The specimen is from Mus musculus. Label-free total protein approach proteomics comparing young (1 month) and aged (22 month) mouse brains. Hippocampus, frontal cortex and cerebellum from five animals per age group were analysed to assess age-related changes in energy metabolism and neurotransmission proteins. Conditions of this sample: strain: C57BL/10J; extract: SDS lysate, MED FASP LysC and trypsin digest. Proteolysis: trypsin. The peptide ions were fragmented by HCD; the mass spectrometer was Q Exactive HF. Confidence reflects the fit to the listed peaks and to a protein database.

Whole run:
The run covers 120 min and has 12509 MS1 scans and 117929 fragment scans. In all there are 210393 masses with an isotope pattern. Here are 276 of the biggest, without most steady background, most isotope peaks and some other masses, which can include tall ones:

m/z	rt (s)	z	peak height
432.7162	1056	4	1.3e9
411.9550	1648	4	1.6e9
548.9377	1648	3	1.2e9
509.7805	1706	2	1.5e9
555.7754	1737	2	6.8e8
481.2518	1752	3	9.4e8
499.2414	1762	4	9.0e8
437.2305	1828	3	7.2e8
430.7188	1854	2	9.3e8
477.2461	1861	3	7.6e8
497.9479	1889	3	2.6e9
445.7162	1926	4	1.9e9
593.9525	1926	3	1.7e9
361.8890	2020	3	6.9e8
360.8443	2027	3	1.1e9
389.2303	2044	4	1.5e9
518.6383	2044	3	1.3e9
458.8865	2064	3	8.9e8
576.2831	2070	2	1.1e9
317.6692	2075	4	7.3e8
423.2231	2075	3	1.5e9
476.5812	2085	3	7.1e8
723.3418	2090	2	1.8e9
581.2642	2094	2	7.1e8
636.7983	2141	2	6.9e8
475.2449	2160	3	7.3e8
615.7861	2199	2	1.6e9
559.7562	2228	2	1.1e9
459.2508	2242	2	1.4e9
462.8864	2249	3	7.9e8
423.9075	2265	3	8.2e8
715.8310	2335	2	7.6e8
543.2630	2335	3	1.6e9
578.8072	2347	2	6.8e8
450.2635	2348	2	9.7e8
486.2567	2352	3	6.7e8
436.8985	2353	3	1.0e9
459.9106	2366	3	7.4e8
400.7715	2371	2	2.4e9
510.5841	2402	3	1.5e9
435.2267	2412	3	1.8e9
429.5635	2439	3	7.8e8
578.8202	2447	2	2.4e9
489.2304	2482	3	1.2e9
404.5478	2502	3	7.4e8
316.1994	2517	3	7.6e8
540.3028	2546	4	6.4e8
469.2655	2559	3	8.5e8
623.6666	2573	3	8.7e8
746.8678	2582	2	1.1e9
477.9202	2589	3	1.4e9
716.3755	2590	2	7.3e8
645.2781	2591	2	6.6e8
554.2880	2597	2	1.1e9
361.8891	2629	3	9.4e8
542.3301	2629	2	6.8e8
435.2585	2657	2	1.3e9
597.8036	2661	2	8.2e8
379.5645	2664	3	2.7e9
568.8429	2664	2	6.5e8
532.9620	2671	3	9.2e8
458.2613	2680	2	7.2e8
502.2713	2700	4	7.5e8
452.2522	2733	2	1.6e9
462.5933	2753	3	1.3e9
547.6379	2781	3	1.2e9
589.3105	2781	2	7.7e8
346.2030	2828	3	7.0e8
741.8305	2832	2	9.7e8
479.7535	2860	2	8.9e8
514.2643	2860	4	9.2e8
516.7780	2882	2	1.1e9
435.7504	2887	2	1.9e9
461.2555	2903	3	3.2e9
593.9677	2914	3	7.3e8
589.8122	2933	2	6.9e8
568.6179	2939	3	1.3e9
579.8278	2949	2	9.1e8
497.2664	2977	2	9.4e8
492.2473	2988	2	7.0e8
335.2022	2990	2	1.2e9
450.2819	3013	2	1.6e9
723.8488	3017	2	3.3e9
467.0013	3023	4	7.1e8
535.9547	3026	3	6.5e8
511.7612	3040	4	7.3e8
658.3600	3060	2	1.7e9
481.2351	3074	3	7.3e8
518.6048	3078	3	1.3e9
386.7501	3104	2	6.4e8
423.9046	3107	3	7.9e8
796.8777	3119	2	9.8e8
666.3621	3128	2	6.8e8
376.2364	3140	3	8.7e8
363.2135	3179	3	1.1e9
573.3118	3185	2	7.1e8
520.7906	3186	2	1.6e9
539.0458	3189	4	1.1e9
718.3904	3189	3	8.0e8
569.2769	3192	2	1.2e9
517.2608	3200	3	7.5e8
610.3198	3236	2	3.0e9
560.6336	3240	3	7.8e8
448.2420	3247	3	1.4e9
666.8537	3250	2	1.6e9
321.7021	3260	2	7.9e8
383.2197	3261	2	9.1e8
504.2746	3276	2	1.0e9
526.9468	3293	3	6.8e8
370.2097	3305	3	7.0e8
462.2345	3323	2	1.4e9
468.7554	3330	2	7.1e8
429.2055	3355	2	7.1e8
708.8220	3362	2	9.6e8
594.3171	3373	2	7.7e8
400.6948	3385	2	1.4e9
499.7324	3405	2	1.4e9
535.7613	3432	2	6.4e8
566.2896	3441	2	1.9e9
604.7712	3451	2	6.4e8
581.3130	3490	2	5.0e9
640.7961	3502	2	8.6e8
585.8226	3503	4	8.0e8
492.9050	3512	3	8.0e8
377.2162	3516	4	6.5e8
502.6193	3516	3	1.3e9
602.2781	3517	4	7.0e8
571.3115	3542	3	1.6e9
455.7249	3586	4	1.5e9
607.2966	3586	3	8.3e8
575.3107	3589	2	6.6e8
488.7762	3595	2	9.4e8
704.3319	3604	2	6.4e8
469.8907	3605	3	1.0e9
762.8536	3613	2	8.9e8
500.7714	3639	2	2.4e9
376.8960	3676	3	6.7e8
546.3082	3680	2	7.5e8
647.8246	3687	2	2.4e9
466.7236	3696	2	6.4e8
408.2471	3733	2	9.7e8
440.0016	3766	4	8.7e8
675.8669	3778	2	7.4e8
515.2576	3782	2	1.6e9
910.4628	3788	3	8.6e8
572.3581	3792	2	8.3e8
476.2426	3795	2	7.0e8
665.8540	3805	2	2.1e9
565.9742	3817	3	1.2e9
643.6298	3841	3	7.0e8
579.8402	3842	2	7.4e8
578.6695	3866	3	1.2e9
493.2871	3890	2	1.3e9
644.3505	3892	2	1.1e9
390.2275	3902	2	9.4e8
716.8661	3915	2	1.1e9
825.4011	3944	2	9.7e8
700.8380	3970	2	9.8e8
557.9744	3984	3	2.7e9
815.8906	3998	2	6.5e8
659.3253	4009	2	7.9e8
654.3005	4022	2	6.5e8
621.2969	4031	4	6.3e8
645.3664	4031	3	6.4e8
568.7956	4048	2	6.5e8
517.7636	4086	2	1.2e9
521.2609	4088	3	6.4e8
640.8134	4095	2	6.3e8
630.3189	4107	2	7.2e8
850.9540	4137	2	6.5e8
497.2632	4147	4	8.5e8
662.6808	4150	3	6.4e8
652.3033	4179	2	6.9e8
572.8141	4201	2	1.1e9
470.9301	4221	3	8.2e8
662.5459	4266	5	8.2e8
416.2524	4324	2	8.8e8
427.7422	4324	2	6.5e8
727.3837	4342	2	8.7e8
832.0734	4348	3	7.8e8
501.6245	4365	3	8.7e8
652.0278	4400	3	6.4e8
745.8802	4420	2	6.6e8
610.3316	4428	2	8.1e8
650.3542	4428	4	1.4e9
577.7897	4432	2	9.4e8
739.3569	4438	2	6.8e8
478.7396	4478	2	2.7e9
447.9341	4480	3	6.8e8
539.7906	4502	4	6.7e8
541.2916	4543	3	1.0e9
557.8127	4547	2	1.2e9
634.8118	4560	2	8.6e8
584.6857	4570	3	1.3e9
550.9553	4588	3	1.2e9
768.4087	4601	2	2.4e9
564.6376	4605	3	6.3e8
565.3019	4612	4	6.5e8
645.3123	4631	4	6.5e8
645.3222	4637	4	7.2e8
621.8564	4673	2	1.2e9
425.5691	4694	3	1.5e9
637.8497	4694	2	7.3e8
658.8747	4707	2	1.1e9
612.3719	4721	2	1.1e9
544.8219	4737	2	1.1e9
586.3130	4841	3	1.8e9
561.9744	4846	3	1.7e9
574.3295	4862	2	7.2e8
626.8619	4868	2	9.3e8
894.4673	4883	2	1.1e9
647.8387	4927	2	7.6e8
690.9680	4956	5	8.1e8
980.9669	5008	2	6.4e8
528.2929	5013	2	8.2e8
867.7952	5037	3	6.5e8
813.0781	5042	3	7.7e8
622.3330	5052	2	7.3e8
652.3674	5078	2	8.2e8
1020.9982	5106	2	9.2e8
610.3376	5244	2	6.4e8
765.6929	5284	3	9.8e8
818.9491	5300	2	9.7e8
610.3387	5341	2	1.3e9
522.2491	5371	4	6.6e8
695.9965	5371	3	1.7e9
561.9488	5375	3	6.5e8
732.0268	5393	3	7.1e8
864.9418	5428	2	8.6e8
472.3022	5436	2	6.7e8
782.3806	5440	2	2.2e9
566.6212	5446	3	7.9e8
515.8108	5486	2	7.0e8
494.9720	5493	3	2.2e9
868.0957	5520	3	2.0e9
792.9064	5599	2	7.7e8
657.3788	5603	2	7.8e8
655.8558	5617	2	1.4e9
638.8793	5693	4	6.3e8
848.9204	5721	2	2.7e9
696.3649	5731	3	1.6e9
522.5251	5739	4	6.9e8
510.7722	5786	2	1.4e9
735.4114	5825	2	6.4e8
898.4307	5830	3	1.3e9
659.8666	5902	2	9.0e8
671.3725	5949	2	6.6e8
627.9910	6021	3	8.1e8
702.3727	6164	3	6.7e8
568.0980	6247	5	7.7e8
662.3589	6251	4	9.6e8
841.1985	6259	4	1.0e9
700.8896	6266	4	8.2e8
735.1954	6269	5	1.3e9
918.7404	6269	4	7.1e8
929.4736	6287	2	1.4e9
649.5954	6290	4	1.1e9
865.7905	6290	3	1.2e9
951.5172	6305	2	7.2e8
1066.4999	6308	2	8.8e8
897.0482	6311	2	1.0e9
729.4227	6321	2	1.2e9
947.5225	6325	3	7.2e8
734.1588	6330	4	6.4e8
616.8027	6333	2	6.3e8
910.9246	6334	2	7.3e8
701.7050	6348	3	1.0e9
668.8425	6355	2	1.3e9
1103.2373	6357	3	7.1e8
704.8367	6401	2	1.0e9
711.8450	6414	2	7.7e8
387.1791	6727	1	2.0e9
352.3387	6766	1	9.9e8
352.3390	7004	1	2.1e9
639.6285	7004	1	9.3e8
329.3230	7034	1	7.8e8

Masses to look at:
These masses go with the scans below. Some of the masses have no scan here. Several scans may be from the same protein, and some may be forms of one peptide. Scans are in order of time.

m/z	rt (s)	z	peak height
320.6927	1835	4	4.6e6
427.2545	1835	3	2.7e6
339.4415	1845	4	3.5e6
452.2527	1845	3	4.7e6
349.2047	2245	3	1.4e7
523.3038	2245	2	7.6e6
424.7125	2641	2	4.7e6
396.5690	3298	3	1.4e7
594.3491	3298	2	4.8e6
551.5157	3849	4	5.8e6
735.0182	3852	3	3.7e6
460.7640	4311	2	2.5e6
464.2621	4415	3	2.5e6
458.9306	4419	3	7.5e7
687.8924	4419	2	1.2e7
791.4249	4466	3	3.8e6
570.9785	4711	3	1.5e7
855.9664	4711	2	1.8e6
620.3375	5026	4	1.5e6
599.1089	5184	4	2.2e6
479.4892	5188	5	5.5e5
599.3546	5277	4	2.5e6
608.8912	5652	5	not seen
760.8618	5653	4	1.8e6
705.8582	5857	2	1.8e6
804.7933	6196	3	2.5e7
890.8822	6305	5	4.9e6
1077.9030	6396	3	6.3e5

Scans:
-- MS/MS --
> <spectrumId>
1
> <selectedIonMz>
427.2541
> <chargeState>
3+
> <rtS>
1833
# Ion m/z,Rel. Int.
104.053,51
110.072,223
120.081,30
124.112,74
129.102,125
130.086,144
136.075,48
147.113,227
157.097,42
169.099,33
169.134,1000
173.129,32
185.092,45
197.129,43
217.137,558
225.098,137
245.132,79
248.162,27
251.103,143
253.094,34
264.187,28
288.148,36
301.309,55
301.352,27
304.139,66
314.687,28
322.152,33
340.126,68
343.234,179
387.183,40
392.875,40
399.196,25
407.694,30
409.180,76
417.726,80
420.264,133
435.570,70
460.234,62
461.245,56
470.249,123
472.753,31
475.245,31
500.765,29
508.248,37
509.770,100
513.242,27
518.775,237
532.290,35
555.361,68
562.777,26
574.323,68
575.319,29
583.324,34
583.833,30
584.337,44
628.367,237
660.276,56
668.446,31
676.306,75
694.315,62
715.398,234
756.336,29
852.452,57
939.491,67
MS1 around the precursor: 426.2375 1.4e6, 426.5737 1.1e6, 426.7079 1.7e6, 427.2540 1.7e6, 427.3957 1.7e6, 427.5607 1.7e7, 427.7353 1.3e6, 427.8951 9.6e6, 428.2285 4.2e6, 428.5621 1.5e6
Best candidate: LTRIAIVNHDK
Conf.: fairly confident
Peak annotations: y1 = 147.11, y3 = 399.20, y4 = 513.24, y10²⁺ = 583.83, b5 = 555.36, b6 = 668.45, y1-H2O = 129.10, y1-NH3 = 130.09, y10-NH3²⁺ = 575.32, b2-H2O = 197.13, imm(H) = 110.07
Further peaks fit a co-eluting peptide: LMPSHSPSTPVK, charge 3, m/z 427.56; its peaks: b2 = 245.13, y3 = 343.23, y6 = 628.37, y7 = 715.40, y8 = 852.45, y9 = 939.49

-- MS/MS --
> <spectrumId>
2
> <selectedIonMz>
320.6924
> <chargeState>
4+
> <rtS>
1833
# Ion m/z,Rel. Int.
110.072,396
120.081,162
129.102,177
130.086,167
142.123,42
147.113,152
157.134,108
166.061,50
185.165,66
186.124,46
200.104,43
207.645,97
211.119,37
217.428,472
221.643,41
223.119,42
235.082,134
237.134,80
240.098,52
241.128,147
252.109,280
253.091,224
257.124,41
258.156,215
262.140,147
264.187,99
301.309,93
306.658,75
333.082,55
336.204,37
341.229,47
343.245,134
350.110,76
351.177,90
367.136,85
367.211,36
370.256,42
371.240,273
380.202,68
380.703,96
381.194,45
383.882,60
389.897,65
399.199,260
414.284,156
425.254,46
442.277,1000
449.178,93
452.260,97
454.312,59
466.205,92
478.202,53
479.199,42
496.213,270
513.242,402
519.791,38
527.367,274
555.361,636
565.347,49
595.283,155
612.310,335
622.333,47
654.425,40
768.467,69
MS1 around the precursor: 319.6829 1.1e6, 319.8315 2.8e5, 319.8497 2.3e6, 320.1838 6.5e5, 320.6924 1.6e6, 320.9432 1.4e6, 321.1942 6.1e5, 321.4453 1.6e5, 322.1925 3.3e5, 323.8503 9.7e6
Same neutral mass as scan 1, at another charge and at about the same time. The peaks in common include scan 1's b5, y1, y3 and y4.
Best candidate: LTRIAIVNHDK
Conf.: confident
Peak annotations: y1 = 147.11, y2 = 262.14, y3 = 399.20, y3²⁺ = 200.10, y4 = 513.24, y4²⁺ = 257.12, y5 = 612.31, y5²⁺ = 306.66, b3 = 371.24, b3²⁺ = 186.12, b5 = 555.36, y1-H2O = 129.10, y1-NH3 = 130.09, y4-NH3 = 496.21, y5-NH3 = 595.28, a3 = 343.25, a5 = 527.37, int RIA = 341.23, int VNH = 351.18, int NHD = 367.14, int TRIA = 442.28, int RIAI = 454.31, int VNHD = 466.21, imm(H) = 110.07

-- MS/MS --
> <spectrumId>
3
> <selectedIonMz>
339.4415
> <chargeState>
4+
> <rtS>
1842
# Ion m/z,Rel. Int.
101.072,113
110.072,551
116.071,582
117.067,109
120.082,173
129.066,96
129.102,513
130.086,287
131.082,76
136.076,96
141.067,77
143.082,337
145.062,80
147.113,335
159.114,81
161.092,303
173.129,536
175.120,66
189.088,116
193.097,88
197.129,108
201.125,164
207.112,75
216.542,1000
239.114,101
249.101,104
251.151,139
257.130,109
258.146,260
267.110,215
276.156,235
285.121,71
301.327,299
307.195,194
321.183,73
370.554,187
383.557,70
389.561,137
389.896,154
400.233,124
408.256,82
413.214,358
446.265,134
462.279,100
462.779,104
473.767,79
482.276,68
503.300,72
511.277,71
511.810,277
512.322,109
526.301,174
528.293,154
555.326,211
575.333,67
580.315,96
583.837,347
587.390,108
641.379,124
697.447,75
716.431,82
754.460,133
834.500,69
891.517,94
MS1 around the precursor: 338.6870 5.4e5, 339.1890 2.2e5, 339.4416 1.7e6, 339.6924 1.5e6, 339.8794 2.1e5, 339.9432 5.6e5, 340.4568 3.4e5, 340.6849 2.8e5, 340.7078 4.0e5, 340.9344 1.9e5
Best candidate: STGSVRQLLHEK
Conf.: confident
Peak annotations: y1 = 147.11, y2 = 276.16, y3 = 413.21, y3²⁺ = 207.11, y4 = 526.30, y7²⁺ = 462.28, y8²⁺ = 511.81, y9²⁺ = 555.33, y9³⁺ = 370.55, y10²⁺ = 583.84, y10³⁺ = 389.56, b2 = 189.09, y1-H2O = 129.10, y1-NH3 = 130.09, y2-H2O = 258.15, y8-NH3²⁺ = 503.30, y10-NH3²⁺ = 575.33, a2 = 161.09, int GSVR = 400.23, imm(Q) = 101.07, imm(H) = 110.07, y10³⁺ 13C = 389.90, y7²⁺ 13C = 462.78

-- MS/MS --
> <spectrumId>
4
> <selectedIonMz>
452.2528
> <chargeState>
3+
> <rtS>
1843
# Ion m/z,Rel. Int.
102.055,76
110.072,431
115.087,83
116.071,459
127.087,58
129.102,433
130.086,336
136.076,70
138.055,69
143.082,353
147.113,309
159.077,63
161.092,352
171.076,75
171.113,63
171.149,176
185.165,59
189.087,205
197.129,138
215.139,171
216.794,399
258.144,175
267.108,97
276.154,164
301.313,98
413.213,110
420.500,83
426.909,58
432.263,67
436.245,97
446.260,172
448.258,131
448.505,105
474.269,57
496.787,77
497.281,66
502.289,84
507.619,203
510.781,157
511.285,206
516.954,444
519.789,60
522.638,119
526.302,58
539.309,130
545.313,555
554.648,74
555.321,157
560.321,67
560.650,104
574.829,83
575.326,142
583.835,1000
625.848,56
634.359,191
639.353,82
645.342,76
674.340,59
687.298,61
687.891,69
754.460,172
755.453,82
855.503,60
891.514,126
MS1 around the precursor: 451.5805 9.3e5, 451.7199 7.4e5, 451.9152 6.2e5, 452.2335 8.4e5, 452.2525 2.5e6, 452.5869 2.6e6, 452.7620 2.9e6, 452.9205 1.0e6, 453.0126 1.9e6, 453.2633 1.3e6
Same neutral mass as scan 3, in a different charge state and at about the same time. The peaks in common include that scan's b2, y1, y2, y3, y4, y9²⁺ and y10²⁺.
Best candidate: STGSVRQLLHEK
Conf.: confident
Peak annotations: y1 = 147.11, y2 = 276.15, y3 = 413.21, y4 = 526.30, y9²⁺ = 555.32, y10²⁺ = 583.84, y11²⁺ = 634.36, b2 = 189.09, y1-H2O = 129.10, y1-NH3 = 130.09, y2-H2O = 258.14, y10-H2O²⁺ = 574.83, y10-NH3²⁺ = 575.33, y11-NH3²⁺ = 625.85, b2-H2O = 171.08, a2 = 161.09, imm(E) = 102.06, imm(H) = 110.07

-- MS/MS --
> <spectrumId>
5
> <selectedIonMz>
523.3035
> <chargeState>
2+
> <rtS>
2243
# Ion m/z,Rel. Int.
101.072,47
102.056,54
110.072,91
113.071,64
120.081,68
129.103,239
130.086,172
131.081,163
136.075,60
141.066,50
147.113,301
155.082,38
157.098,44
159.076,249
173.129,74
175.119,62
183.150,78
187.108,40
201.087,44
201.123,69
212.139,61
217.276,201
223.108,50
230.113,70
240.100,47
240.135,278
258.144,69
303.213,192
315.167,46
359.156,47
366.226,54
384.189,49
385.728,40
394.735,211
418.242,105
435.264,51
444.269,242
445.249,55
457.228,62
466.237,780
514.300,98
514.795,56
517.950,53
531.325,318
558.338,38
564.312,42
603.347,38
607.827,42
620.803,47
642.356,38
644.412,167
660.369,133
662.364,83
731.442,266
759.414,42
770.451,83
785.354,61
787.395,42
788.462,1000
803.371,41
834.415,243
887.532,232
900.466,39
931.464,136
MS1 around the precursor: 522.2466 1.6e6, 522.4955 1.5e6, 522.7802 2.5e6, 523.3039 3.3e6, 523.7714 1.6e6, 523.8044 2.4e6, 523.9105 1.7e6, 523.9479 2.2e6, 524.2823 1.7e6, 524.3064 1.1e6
Best candidate: GTVGSILDRK
Conf.: confident
Peak annotations: y1 = 147.11, y2 = 303.21, y3 = 418.24, y4 = 531.33, y5 = 644.41, y6 = 731.44, y6²⁺ = 366.23, y7 = 788.46, y7²⁺ = 394.74, y8 = 887.53, y8²⁺ = 444.27, b2 = 159.08, b3 = 258.14, b4 = 315.17, y1-H2O = 129.10, y1-NH3 = 130.09, y7-H2O = 770.45, y7-H2O²⁺ = 385.73, y8-H2O²⁺ = 435.26, b2-H2O = 141.07, b3-H2O = 240.14, b5-H2O = 384.19, a2 = 131.08, prec-H2O²⁺ = 514.30, prec-NH3²⁺ = 514.80, int VG = 157.10, int TV-CO = 173.13, int TV = 201.12

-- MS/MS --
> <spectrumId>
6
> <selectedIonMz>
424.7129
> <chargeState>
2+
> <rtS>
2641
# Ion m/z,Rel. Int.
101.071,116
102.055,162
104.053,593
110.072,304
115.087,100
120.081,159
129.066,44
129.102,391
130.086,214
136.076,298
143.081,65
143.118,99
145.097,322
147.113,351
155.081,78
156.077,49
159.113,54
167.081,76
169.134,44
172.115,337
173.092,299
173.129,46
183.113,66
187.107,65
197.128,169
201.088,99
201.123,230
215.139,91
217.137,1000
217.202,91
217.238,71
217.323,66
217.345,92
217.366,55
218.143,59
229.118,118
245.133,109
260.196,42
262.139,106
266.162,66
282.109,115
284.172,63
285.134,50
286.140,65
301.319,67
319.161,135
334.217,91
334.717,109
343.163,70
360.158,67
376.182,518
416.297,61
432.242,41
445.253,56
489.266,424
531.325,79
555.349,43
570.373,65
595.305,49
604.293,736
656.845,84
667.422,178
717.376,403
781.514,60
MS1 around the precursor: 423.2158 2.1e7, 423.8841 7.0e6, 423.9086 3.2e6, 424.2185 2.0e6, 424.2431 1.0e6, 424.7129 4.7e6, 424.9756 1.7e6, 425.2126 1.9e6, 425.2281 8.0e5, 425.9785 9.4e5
Best candidate: MLDIGGDK
Conf.: confident
Peak annotations: y1 = 147.11, y2 = 262.14, y3 = 319.16, y4 = 376.18, y5 = 489.27, y6 = 604.29, y7 = 717.38, b2 = 245.13, b3 = 360.16, y1-H2O = 129.10, y1-NH3 = 130.09, a2 = 217.14, int LD-CO = 201.12, int LD = 229.12, int DIG = 286.14, int DIGG = 343.16, imm(M) = 104.05

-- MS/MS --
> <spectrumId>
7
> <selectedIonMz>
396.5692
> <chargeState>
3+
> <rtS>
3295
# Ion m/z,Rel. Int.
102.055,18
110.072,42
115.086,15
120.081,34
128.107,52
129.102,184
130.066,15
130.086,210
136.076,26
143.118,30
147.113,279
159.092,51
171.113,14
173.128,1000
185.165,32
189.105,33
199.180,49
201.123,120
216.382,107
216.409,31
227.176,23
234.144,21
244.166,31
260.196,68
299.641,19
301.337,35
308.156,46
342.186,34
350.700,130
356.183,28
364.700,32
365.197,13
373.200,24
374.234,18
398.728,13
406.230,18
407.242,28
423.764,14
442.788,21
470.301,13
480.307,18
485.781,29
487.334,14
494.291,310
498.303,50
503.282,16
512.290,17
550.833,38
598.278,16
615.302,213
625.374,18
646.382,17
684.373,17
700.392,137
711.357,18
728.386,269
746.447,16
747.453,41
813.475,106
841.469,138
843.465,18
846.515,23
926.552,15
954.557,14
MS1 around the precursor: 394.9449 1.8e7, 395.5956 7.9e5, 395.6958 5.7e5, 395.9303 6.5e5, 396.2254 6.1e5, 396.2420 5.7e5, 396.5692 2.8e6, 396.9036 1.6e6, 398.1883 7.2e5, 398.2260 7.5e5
Best candidate: SLCLRQNLIK
Conf.: confident
Peak annotations: y1 = 147.11, y2 = 260.20, y4²⁺ = 244.17, y7²⁺ = 442.79, y8²⁺ = 494.29, y9²⁺ = 550.83, b2 = 201.12, y1-H2O = 129.10, y1-NH3 = 130.09, y4-NH3 = 470.30, y8-NH3²⁺ = 485.78, b6-H2O²⁺ = 342.19, b9-H2O²⁺ = 512.29, a2 = 173.13, int LI-CO = 199.18, int LI = 227.18, int CLR = 373.20

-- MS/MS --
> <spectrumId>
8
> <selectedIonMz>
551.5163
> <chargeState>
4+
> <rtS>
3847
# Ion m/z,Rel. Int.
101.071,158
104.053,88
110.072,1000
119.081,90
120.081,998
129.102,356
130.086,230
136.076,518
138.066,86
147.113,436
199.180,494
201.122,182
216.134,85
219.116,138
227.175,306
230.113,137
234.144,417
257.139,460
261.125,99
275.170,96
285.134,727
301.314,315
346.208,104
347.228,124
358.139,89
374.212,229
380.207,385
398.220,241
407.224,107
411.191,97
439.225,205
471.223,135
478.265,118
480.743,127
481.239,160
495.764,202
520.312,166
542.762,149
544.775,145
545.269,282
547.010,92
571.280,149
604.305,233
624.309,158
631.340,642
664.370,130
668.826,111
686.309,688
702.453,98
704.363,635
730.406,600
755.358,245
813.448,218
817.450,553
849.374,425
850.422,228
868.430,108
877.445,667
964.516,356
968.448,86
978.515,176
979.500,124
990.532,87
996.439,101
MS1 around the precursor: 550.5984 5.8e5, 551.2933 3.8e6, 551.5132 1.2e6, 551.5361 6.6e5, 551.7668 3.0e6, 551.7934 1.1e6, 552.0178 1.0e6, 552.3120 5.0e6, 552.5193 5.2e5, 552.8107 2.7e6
Best candidate: DIREGDYFTQQGEFRVDK
Conf.: fairly confident
Peak annotations: y1 = 147.11, y5 = 664.37, y10²⁺ = 604.31, b5 = 571.28, b6 = 686.31, b7 = 849.37, b8 = 996.44, y1-H2O = 129.10, y1-NH3 = 130.09, y8-H2O²⁺ = 480.74, y8-NH3²⁺ = 481.24, y9-H2O²⁺ = 544.78, y9-NH3²⁺ = 545.27, y11-H2O²⁺ = 668.83, a2 = 201.12, a8 = 968.45, prec-H2O⁴⁺ = 547.01, imm(Q) = 101.07, imm(F) = 120.08, imm(Y) = 136.08
Further peaks fit a co-eluting peptide: HFLPEMLSK, charge 2, m/z 551.29; its peaks: y2 = 234.14, b2 = 285.13, y3 = 347.23, b3 = 398.22, y4 = 478.27, b5 = 624.31, y6 = 704.36, y7 = 817.45, y8 = 964.52

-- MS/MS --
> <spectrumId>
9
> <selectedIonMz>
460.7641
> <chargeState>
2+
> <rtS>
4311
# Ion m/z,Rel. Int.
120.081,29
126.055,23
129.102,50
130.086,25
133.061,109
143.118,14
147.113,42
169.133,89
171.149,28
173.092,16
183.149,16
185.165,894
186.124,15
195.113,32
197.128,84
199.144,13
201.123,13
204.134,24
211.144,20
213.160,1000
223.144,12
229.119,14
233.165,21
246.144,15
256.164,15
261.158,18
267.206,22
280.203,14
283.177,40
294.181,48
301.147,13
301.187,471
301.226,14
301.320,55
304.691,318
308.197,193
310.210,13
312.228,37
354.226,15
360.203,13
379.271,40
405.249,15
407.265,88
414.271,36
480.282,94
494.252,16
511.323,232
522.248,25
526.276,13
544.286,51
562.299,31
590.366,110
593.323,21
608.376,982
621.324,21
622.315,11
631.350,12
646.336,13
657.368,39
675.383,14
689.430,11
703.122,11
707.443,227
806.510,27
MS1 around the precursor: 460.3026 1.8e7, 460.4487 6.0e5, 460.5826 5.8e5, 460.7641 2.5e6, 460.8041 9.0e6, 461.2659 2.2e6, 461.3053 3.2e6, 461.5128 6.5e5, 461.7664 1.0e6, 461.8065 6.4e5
Best candidate: no reliable match
Seems to contain ions of: IVVPPLPGK, charge 2, m/z 460.30; its peaks: y1 = 147.11, y2 = 204.13, b2 = 213.16, y3 = 301.19, b3 = 312.23, y4 = 414.27, y5 = 511.32, y6 = 608.38, y7 = 707.44, y8 = 806.51

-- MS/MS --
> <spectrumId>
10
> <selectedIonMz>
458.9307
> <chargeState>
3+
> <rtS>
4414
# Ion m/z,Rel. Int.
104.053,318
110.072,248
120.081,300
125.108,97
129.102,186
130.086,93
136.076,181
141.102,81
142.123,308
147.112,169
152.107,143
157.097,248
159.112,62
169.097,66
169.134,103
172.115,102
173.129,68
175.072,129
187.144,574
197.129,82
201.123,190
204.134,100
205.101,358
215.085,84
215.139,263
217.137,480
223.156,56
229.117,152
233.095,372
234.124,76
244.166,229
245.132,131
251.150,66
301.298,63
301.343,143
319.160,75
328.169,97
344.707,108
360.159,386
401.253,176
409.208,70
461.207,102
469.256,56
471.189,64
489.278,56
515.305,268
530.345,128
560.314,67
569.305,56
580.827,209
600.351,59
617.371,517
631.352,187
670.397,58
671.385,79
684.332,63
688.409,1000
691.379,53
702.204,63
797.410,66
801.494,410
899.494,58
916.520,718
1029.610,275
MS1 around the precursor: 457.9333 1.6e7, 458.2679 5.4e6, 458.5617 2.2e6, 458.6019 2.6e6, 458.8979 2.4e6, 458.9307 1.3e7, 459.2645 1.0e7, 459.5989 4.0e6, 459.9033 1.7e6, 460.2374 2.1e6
Best candidate: LTMLDIASNRIK
Conf.: confident
Peak annotations: y1 = 147.11, y4 = 530.35, y5 = 617.37, y6 = 688.41, y6²⁺ = 344.71, y7 = 801.49, y7²⁺ = 401.25, y8 = 916.52, y9 = 1029.61, y9²⁺ = 515.31, y10²⁺ = 580.83, y11²⁺ = 631.35, b2 = 215.14, y1-H2O = 129.10, y1-NH3 = 130.09, y5-NH3 = 600.35, y6-H2O = 670.40, y6-NH3 = 671.39, y8-NH3 = 899.49, b2-H2O = 197.13, b3-H2O = 328.17, a2 = 187.14, int LD-CO = 201.12, int TM-CO = 205.10, int TM-H2O = 215.09, int ML-CO = 217.14, int LD = 229.12, int TM = 233.10, int ML = 245.13, int MLD = 360.16, int TMLD = 461.21, imm(M) = 104.05

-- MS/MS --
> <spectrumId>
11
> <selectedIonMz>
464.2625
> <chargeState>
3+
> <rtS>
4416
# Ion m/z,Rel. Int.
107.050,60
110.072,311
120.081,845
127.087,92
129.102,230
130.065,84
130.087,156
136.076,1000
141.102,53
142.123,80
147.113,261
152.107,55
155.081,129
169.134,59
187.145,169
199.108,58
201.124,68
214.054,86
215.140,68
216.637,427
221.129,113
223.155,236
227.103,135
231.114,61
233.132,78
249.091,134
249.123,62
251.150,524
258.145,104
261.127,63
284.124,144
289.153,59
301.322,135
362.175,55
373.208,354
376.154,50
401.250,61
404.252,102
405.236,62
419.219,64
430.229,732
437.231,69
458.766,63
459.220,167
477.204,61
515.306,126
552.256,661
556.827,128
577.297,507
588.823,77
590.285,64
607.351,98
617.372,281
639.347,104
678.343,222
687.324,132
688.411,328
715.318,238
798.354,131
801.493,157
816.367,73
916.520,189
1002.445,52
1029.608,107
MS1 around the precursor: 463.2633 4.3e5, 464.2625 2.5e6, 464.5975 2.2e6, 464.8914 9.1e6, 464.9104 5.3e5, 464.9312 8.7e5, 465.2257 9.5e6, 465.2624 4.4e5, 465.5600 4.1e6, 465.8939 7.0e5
Against scan 10, the neutral mass is about 16.00 Da heavier. Recurring here: scan 10's y1, y5, y6, y7, y7²⁺, y8, y9 and y9²⁺. Shifted by that mass, divided by the ion's charge: that scan's y10²⁺ to 588.82, y11²⁺ to 639.35.
Best candidate: LTM[+15.9949]LDIASNRIK
Conf.: confident
Peak annotations: y1 = 147.11, y5 = 617.37, y6 = 688.41, y7 = 801.49, y7²⁺ = 401.25, y8 = 916.52, y8²⁺ = 458.77, y9 = 1029.61, y9²⁺ = 515.31, y10²⁺ = 588.82, y11²⁺ = 639.35, b2 = 215.14, b3 = 362.18, b5 = 590.29, y1-H2O = 129.10, y1-NH3 = 130.09, y10-CH4SO²⁺ = 556.83, y11-CH4SO²⁺ = 607.35, a2 = 187.15
Further peaks fit a co-eluting peptide: HLWDYTFGPEK, charge 3, m/z 464.89; its peaks: b2 = 251.15, y3 = 373.21, y4 = 430.23, b3 = 437.23, b4 = 552.26, y5 = 577.30, y6 = 678.34, b5 = 715.32, b6 = 816.37

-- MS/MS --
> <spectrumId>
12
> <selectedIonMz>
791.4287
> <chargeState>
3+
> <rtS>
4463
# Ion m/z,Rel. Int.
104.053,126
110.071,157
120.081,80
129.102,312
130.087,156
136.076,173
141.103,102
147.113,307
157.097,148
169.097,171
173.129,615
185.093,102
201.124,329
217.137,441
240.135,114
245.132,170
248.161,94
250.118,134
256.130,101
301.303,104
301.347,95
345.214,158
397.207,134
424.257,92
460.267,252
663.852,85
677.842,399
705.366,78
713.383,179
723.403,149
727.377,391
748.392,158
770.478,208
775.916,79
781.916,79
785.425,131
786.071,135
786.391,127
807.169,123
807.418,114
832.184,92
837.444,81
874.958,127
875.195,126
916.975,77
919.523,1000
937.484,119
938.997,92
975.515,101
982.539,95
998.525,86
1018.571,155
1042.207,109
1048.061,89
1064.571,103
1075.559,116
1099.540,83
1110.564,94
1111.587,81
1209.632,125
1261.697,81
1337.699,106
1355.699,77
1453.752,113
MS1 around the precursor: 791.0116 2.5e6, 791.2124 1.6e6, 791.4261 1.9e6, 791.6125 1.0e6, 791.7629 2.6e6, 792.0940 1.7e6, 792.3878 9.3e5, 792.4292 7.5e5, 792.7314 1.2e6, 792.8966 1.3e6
Best candidate: MLAGRLKPDEGGEVPVLNVSYK
Conf.: confident
Peak annotations: y1 = 147.11, y3 = 397.21, y6 = 723.40, y8 = 919.52, y8²⁺ = 460.27, y20²⁺ = 1064.57, b2 = 245.13, b7 = 770.48, b9 = 982.54, b10 = 1111.59, b13²⁺ = 677.84, b14 = 1453.75, b14²⁺ = 727.38, b18²⁺ = 939.00, y1-H2O = 129.10, y1-NH3 = 130.09, a2 = 217.14, prec-H2O³⁺ = 785.43, int PVLN = 424.26, imm(M) = 104.05, imm(Y) = 136.08

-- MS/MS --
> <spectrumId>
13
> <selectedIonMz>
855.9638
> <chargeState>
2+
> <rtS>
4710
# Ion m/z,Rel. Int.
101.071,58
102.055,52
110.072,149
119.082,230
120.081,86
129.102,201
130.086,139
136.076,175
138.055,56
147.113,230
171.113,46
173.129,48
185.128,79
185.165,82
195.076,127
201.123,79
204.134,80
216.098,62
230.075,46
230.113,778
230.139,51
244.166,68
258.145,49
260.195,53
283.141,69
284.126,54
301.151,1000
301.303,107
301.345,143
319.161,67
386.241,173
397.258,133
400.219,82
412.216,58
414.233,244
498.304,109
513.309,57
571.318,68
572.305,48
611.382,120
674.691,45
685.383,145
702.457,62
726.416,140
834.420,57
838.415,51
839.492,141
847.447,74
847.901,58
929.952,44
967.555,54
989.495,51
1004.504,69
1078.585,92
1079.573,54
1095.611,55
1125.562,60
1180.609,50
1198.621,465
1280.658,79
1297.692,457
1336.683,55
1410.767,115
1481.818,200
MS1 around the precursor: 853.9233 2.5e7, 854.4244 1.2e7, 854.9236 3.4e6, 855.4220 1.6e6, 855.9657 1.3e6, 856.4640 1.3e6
Best candidate: TQAIVCQQLDLTHLK
Conf.: confident
Peak annotations: y1 = 147.11, y2 = 260.20, y3 = 397.26, y4 = 498.30, y5 = 611.38, y6 = 726.42, y7 = 839.49, y8 = 967.56, y9 = 1095.61, y10 = 1198.62, y11 = 1297.69, y12 = 1410.77, y13 = 1481.82, b2 = 230.11, b3 = 301.15, b4 = 414.23, b5 = 513.31, y1-H2O = 129.10, y1-NH3 = 130.09, y9-NH3 = 1078.59, y10-H2O = 1180.61, y11-NH3 = 1280.66, b3-H2O = 283.14, b3-NH3 = 284.13, a4 = 386.24, prec-NH3²⁺ = 847.45, int AI = 185.13, imm(Q) = 101.07, imm(H) = 110.07

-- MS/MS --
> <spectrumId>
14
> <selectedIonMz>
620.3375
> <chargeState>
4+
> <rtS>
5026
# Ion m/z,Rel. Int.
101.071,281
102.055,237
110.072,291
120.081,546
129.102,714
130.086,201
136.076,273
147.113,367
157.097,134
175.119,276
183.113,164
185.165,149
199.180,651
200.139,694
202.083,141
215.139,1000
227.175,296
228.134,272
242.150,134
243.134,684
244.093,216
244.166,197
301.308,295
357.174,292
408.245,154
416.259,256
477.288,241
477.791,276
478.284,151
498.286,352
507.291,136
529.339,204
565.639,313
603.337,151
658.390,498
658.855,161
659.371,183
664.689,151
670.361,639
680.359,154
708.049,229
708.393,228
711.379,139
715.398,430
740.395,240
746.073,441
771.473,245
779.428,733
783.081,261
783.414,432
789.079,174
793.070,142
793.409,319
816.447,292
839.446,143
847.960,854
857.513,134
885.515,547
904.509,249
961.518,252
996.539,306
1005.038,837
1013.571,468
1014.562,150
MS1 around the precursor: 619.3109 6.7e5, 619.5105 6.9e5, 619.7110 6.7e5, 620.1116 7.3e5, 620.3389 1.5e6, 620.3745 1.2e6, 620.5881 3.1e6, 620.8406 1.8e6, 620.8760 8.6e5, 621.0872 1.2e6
Best candidate: IENISNLHQLQMLELGSNRIR
Conf.: confident
Peak annotations: y1 = 175.12, y7²⁺ = 408.25, y11²⁺ = 658.86, y12²⁺ = 715.40, y13²⁺ = 779.43, y14²⁺ = 847.96, y14³⁺ = 565.64, y15²⁺ = 904.51, y15³⁺ = 603.34, y16²⁺ = 961.52, y17²⁺ = 1005.04, y17³⁺ = 670.36, y18³⁺ = 708.05, y19³⁺ = 746.07, y20³⁺ = 789.08, b2 = 243.13, b3 = 357.17, y14-NH3²⁺ = 839.45, y17-NH3²⁺ = 996.54, a2 = 215.14, int NI-CO = 200.14, int SN = 202.08, int NI = 228.13, int QL = 242.15, int EN = 244.09, imm(Q) = 101.07, imm(E) = 102.06, imm(H) = 110.07
Further peaks fit a co-eluting peptide: LLQNLEILQR, charge 2, m/z 620.38; its peaks: b2 = 227.18, y3 = 416.26, y5 = 658.39, y6 = 771.47, y7 = 885.52, y8 = 1013.57

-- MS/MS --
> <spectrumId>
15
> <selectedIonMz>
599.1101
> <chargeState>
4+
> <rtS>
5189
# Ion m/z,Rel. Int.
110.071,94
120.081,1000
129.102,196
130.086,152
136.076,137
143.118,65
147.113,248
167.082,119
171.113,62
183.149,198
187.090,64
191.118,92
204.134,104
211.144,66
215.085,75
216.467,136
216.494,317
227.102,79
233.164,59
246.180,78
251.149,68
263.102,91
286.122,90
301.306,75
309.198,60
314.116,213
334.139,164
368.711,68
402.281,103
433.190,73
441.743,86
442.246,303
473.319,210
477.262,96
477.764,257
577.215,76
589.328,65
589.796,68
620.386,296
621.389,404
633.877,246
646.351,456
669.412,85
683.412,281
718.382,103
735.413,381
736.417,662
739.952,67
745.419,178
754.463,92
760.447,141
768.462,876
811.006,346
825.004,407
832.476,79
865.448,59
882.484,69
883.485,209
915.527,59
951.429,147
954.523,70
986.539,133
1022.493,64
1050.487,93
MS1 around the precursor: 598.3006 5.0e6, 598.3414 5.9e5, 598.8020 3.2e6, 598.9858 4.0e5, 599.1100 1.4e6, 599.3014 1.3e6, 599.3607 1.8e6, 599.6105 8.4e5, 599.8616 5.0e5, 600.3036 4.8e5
Best candidate: LHRLPIPRPGEVLGLVGTNGIGK
Conf.: confident
Peak annotations: y1 = 147.11, y2 = 204.13, y6 = 589.33, y7 = 646.35, y8 = 745.42, y10 = 915.53, y17²⁺ = 832.48, b2 = 251.15, b5²⁺ = 309.20, b11²⁺ = 633.88, b12²⁺ = 683.41, b13²⁺ = 739.95, b14²⁺ = 768.46, b15²⁺ = 825.00, y1-H2O = 129.10, y1-NH3 = 130.09, imm(H) = 110.07

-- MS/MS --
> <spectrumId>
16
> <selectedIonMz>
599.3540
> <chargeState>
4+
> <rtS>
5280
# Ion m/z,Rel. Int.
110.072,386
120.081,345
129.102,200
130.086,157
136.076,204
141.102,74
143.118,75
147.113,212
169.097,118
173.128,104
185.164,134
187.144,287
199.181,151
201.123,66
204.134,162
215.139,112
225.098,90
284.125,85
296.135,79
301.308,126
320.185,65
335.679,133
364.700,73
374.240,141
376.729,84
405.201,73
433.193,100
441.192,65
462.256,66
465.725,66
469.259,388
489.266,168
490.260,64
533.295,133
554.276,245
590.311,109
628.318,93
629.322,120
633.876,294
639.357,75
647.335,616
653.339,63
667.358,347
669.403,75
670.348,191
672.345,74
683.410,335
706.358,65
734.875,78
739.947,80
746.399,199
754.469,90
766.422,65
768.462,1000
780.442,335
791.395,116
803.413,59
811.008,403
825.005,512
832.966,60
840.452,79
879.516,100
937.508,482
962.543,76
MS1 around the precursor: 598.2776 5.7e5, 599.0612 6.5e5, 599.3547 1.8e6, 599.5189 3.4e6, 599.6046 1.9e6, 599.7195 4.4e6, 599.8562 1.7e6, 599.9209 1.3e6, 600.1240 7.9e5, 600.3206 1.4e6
Relative to scan 15, the neutral mass is about 0.98 Da heavier. Shared peaks include that scan's b11²⁺, b12²⁺, b13²⁺, b14²⁺, b15²⁺, y1 and y2. Shifted by that mass, divided by the ion's charge: that scan's y6 to 590.31, y7 to 647.34, y8 to 746.40, y17²⁺ to 832.97.
Best candidate: LHRLPIPRPGEVLGLVGTN[+0.9840]GIGK
Conf.: confident
Peak annotations: y1 = 147.11, y2 = 204.13, y4 = 374.24, y5 = 489.27, y6 = 590.31, y7 = 647.34, y8 = 746.40, y17²⁺ = 832.97, b11²⁺ = 633.88, b12²⁺ = 683.41, b13²⁺ = 739.95, b14²⁺ = 768.46, b15²⁺ = 825.01, y1-H2O = 129.10, y1-NH3 = 130.09, y7-H2O = 629.32, y8-H2O²⁺ = 364.70, int PGE = 284.13, imm(H) = 110.07

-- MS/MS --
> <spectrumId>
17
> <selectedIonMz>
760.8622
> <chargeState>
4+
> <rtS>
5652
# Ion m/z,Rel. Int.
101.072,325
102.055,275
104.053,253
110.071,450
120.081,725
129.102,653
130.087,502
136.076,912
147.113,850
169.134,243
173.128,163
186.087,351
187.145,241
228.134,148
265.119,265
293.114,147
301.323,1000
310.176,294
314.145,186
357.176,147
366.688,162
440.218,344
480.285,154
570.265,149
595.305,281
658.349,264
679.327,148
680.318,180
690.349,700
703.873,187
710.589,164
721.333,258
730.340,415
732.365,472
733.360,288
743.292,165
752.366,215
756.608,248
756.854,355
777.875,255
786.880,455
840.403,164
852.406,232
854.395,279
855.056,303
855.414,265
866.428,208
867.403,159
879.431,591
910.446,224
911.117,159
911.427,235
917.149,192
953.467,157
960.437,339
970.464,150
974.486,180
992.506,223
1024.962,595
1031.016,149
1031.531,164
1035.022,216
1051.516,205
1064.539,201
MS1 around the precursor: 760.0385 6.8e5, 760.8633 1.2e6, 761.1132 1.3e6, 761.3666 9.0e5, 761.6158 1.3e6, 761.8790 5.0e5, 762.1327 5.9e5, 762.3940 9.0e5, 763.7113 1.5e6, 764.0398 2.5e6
Best candidate: GQQYHEIGRSMATIMTDEIFHDVAYK
Conf.: confident
Peak annotations: y1 = 147.11, y2 = 310.18, y4 = 480.29, y5 = 595.31, y6 = 732.37, y6²⁺ = 366.69, y7 = 879.43, y7²⁺ = 440.22, y8 = 992.51, y22³⁺ = 855.41, b2 = 186.09, b3 = 314.15, b9³⁺ = 357.18, b13²⁺ = 730.34, b14²⁺ = 786.88, b15²⁺ = 852.41, b17²⁺ = 960.44, b18²⁺ = 1024.96, b19³⁺ = 721.33, b22³⁺ = 854.40, y1-H2O = 129.10, y1-NH3 = 130.09, b9-H2O = 1051.52, b10-NH3²⁺ = 570.27, b14-H2O²⁺ = 777.88, prec-NH3⁴⁺ = 756.61, imm(Q) = 101.07, imm(E) = 102.06, imm(M) = 104.05, imm(H) = 110.07, imm(F) = 120.08, imm(Y) = 136.08, prec-NH3⁴⁺ 13C = 756.85

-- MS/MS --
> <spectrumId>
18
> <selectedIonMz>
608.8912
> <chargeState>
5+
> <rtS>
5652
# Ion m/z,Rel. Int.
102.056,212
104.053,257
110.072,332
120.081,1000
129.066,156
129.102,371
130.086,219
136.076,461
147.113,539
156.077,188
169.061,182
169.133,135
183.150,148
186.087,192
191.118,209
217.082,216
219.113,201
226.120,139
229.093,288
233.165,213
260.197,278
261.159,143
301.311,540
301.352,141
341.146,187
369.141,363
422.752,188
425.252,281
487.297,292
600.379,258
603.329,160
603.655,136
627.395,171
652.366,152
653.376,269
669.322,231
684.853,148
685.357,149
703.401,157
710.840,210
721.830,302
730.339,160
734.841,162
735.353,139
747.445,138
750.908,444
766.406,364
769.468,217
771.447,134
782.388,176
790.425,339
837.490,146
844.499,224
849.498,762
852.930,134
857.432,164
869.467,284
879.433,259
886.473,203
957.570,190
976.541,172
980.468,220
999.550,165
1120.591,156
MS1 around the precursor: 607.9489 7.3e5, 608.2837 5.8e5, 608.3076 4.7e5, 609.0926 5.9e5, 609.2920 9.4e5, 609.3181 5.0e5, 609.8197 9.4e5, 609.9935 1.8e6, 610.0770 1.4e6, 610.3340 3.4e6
Same neutral mass as scan 17, in a different charge state and at about the same time. Recurring here: scan 17's b2, b13²⁺, y1 and y7.
Best candidate: GQQYHEIGRSMATIMTDEIFHDVAYK
Conf.: tentative
Peak annotations: y1 = 147.11, y7 = 879.43, y11²⁺ = 669.32, y12²⁺ = 734.84, b2 = 186.09, b13²⁺ = 730.34, y1-H2O = 129.10, y1-NH3 = 130.09, b2-NH3 = 169.06, b13-NH3²⁺ = 721.83, imm(E) = 102.06, imm(M) = 104.05, imm(H) = 110.07, imm(F) = 120.08, imm(Y) = 136.08

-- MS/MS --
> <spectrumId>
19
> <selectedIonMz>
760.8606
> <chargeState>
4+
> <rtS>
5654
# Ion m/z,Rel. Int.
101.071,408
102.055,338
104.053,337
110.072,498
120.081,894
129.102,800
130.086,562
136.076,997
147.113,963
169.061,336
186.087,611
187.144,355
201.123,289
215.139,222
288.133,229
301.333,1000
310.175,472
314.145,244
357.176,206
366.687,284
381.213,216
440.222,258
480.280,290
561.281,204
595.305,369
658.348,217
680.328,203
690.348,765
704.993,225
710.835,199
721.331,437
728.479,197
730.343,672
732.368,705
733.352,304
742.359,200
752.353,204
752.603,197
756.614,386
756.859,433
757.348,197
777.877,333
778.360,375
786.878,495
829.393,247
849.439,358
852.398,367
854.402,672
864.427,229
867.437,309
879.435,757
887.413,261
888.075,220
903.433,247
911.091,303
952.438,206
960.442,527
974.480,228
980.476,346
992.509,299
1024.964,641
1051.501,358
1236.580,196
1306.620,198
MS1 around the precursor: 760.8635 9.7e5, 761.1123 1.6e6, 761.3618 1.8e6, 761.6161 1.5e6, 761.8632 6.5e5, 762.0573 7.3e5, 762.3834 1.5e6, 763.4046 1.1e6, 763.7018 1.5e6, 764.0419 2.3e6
The same precursor as scan 17 and at about the same time. Shared peaks include scan 17's y2, y4, y5, y6, y6²⁺, y7, y7²⁺ and y8.
Best candidate: GQQYHEIGRSMATIMTDEIFHDVAYK
Conf.: confident
Peak annotations: y1 = 147.11, y2 = 310.18, y3 = 381.21, y4 = 480.28, y5 = 595.31, y6 = 732.37, y6²⁺ = 366.69, y7 = 879.44, y7²⁺ = 440.22, y8 = 992.51, y9²⁺ = 561.28, y10 = 1236.58, y24³⁺ = 952.44, b2 = 186.09, b3 = 314.15, b9³⁺ = 357.18, b13²⁺ = 730.34, b14²⁺ = 786.88, b15²⁺ = 852.40, b17²⁺ = 960.44, b18²⁺ = 1024.96, b19³⁺ = 721.33, b22³⁺ = 854.40, b23³⁺ = 887.41, b24³⁺ = 911.09, y1-H2O = 129.10, y1-NH3 = 130.09, b2-NH3 = 169.06, b9-H2O = 1051.50, b14-H2O²⁺ = 777.88, b14-NH3²⁺ = 778.36, prec-NH3⁴⁺ = 756.61, int TI-CO = 187.14, int TI = 215.14, imm(Q) = 101.07, imm(E) = 102.06, imm(M) = 104.05, imm(H) = 110.07, imm(F) = 120.08, imm(Y) = 136.08, prec-NH3⁴⁺ 13C = 756.86

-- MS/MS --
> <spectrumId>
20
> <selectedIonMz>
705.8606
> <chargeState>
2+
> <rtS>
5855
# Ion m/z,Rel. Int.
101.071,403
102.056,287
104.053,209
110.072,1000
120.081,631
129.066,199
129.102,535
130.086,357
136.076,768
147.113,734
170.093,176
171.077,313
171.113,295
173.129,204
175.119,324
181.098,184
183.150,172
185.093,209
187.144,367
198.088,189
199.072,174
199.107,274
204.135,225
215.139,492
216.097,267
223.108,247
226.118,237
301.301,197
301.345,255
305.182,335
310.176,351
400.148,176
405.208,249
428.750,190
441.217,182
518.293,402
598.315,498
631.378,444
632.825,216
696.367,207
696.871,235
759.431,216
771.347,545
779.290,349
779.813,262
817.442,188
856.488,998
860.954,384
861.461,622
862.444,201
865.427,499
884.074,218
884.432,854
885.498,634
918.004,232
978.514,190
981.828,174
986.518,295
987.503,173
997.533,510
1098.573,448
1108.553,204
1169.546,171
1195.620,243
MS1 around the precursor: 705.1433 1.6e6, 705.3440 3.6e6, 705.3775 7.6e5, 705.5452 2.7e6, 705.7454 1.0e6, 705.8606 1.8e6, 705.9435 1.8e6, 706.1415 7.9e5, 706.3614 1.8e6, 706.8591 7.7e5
Best candidate: AGSPTLLNCLMYK
Conf.: confident
Peak annotations: y1 = 147.11, y2 = 310.18, y3 = 441.22, y6 = 771.35, y7 = 884.43, y8 = 997.53, y9 = 1098.57, y10 = 1195.62, y10²⁺ = 598.32, b2 = 129.07, b3 = 216.10, y1-H2O = 129.10, y1-NH3 = 130.09, y11-H2O²⁺ = 632.83, b3-H2O = 198.09, a2 = 101.07, imm(M) = 104.05, imm(Y) = 136.08

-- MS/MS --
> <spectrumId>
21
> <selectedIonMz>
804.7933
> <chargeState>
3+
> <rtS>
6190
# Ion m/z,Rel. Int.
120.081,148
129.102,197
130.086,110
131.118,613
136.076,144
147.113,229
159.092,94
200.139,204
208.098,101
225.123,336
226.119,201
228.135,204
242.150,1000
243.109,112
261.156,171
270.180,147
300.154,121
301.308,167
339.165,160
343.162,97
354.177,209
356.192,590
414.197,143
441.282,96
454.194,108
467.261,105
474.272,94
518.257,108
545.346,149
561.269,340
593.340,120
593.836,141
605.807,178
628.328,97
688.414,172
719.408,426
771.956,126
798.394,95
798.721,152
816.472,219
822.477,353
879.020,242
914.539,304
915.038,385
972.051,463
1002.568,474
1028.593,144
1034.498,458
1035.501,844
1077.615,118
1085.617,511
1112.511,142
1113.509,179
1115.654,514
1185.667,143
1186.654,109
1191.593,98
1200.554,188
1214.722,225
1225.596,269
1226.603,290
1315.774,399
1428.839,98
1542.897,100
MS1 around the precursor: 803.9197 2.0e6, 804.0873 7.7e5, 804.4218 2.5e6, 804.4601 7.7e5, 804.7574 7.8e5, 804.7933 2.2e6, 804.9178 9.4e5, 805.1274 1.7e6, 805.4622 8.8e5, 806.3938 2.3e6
Best candidate: LQNLDALTNLTVLSVQSNRLAK selected as M+1
Conf.: confident
Peak annotations: y1 = 147.11, y6 = 688.41, y7 = 816.47, y9 = 1002.57, y10 = 1115.65, y11 = 1214.72, y12 = 1315.77, y13 = 1428.84, y14 = 1542.90, y14²⁺ = 771.96, y15²⁺ = 822.48, y16²⁺ = 879.02, y17²⁺ = 914.54, y18²⁺ = 972.05, y19²⁺ = 1028.59, y20²⁺ = 1085.62, b2 = 242.15, b3 = 356.19, y1-H2O = 129.10, y1-NH3 = 130.09, y2-H2O = 200.14, b2-NH3 = 225.12, b3-NH3 = 339.17, int NL = 228.14, int QN = 243.11, int LDA = 300.15, int NLD = 343.16, int NLDA = 414.20, y17²⁺ 13C = 915.04

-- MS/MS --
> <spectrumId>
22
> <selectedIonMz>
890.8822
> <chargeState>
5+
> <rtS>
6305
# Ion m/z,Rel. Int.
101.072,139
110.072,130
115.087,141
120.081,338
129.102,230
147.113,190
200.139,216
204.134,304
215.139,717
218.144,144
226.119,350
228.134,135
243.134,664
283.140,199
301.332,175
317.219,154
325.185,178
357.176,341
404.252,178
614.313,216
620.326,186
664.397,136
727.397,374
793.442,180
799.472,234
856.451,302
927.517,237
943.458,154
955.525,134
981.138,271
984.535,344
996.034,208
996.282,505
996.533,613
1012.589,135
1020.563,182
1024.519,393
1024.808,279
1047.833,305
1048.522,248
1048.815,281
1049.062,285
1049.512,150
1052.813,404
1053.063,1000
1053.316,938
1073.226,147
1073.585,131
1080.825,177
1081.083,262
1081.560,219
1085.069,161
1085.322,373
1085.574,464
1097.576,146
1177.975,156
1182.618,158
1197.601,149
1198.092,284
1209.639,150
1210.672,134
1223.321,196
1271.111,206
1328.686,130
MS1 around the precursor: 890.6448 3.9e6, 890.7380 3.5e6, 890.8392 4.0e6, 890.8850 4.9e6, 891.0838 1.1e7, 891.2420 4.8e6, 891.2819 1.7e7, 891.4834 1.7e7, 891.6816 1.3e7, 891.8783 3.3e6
Best candidate: IENISNLHQLQMLELGSNRIRAIENIDTLTNLESLFLGK
Conf.: tentative
Peak annotations: y1 = 147.11, y2 = 204.13, y3 = 317.22, y6 = 664.40, y7 = 793.44, y9 = 1020.56, y18²⁺ = 996.03, b2 = 243.13, b3 = 357.18, y1-H2O = 129.10, a2 = 215.14, imm(Q) = 101.07, imm(H) = 110.07, imm(F) = 120.08

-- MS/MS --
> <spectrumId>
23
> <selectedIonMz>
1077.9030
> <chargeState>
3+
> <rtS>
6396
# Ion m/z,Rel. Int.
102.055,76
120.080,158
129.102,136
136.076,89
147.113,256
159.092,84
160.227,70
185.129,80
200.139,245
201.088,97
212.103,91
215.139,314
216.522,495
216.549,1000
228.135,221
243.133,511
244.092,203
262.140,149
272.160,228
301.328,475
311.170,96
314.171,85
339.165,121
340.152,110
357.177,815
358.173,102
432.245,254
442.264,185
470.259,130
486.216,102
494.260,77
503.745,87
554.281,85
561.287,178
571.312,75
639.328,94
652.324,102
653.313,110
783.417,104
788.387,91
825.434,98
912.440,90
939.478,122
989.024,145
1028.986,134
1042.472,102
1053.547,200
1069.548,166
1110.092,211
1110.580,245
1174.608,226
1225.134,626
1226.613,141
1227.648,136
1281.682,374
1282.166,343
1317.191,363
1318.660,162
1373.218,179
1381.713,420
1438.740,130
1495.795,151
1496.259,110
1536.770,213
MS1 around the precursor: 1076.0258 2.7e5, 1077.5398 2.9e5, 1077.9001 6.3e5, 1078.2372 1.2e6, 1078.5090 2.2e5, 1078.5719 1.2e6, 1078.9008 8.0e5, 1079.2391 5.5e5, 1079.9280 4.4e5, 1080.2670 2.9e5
Best candidate: IENLEALTELEVLDISFNMLRNIEGIDK
Conf.: confident
Peak annotations: y1 = 147.11, y2 = 262.14, y4 = 432.25, y5 = 561.29, y13 = 1536.77, y14²⁺ = 825.43, y17²⁺ = 989.02, y18²⁺ = 1053.55, y19²⁺ = 1110.09, y20²⁺ = 1174.61, y21²⁺ = 1225.13, y22²⁺ = 1281.68, y23²⁺ = 1317.19, y24²⁺ = 1381.71, b2 = 243.13, b3 = 357.18, b4 = 470.26, b7 = 783.42, y1-H2O = 129.10, b3-H2O = 339.17, b3-NH3 = 340.15, b6-H2O = 652.32, b6-NH3 = 653.31, a2 = 215.14, a4 = 442.26, int AL = 185.13, int NL-CO = 200.14, int EA = 201.09, int NL = 228.14, int EN = 244.09, int LEA = 314.17, int ENLE = 486.22, imm(E) = 102.06, imm(F) = 120.08

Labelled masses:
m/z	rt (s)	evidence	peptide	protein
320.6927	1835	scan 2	LTRIAIVNHDK	Abce1
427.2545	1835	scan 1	LTRIAIVNHDK	Abce1
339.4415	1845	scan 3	STGSVRQLLHEK	Abce1
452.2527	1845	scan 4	STGSVRQLLHEK	Abce1
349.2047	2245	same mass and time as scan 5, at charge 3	GTVGSILDRK	Abce1
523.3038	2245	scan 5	GTVGSILDRK	Abce1
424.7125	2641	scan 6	MLDIGGDK	Slc4a8
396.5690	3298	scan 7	SLCLRQNLIK	Ppp1r7
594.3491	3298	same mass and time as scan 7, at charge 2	SLCLRQNLIK	Ppp1r7
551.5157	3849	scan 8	DIREGDYFTQQGEFRVDK	Stt3b
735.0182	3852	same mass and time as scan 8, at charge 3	DIREGDYFTQQGEFRVDK	Stt3b
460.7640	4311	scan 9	unknown	-
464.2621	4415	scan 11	LTM[+15.9949]LDIASNRIK	Ppp1r7
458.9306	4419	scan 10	LTMLDIASNRIK	Ppp1r7
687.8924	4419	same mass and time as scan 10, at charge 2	LTMLDIASNRIK	Ppp1r7
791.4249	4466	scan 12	MLAGRLKPDEGGEVPVLNVSYK	Abce1
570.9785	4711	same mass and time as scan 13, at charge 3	TQAIVCQQLDLTHLK	Abce1
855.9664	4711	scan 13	TQAIVCQQLDLTHLK	Abce1
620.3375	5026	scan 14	IENISNLHQLQMLELGSNRIR	Ppp1r7
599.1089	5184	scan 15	LHRLPIPRPGEVLGLVGTNGIGK	Abce1
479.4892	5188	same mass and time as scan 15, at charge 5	LHRLPIPRPGEVLGLVGTNGIGK	Abce1
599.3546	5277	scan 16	LHRLPIPRPGEVLGLVGTN[+0.9840]GIGK	Abce1
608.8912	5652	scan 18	GQQYHEIGRSMATIMTDEIFHDVAYK (uncertain)	Slc4a8, if the peptide is right
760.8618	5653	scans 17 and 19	GQQYHEIGRSMATIMTDEIFHDVAYK	Slc4a8
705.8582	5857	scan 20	AGSPTLLNCLMYK	Stt3b
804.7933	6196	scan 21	LQNLDALTNLTVLSVQSNRLAK selected as M+1	Ppp1r7
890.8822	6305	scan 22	IENISNLHQLQMLELGSNRIRAIENIDTLTNLESLFLGK (uncertain)	Ppp1r7, if the peptide is right
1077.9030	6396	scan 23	IENLEALTELEVLDISFNMLRNIEGIDK	Ppp1r7

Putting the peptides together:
- Scans 1, 2, 3, 4, 5, 12, 13, 15 and 16: 6 peptides of ATP-binding cassette sub-family E member 1 (Abce1, P61222). These scans cover residues 5-15, 94-116, 182-191, 196-210, 391-412 and 420-431 of its 599 residues.
- Scans 6, 17 and 19: 2 peptides of Electroneutral sodium bicarbonate exchanger 1 (Slc4a8, Q8JZR6). These scans cover residues 348-373 and 1028-1035 of its 1089 residues. Scan 18 may belong here too.
- Scans 7, 10, 11, 14, 21 and 23: 5 peptides of Protein phosphatase 1 regulatory subunit 7 (Ppp1r7, Q3UM45). These scans cover residues 103-112, 136-163, 180-200, 224-245 and 277-288 of its 361 residues. Scan 22 may belong here too.
- Scans 8 and 20: 2 peptides of Dolichyl-diphosphooligosaccharide--protein glycosyltransferase subunit STT3B (Stt3b, Q3TDQ1). These scans cover residues 686-716 of its 823 residues.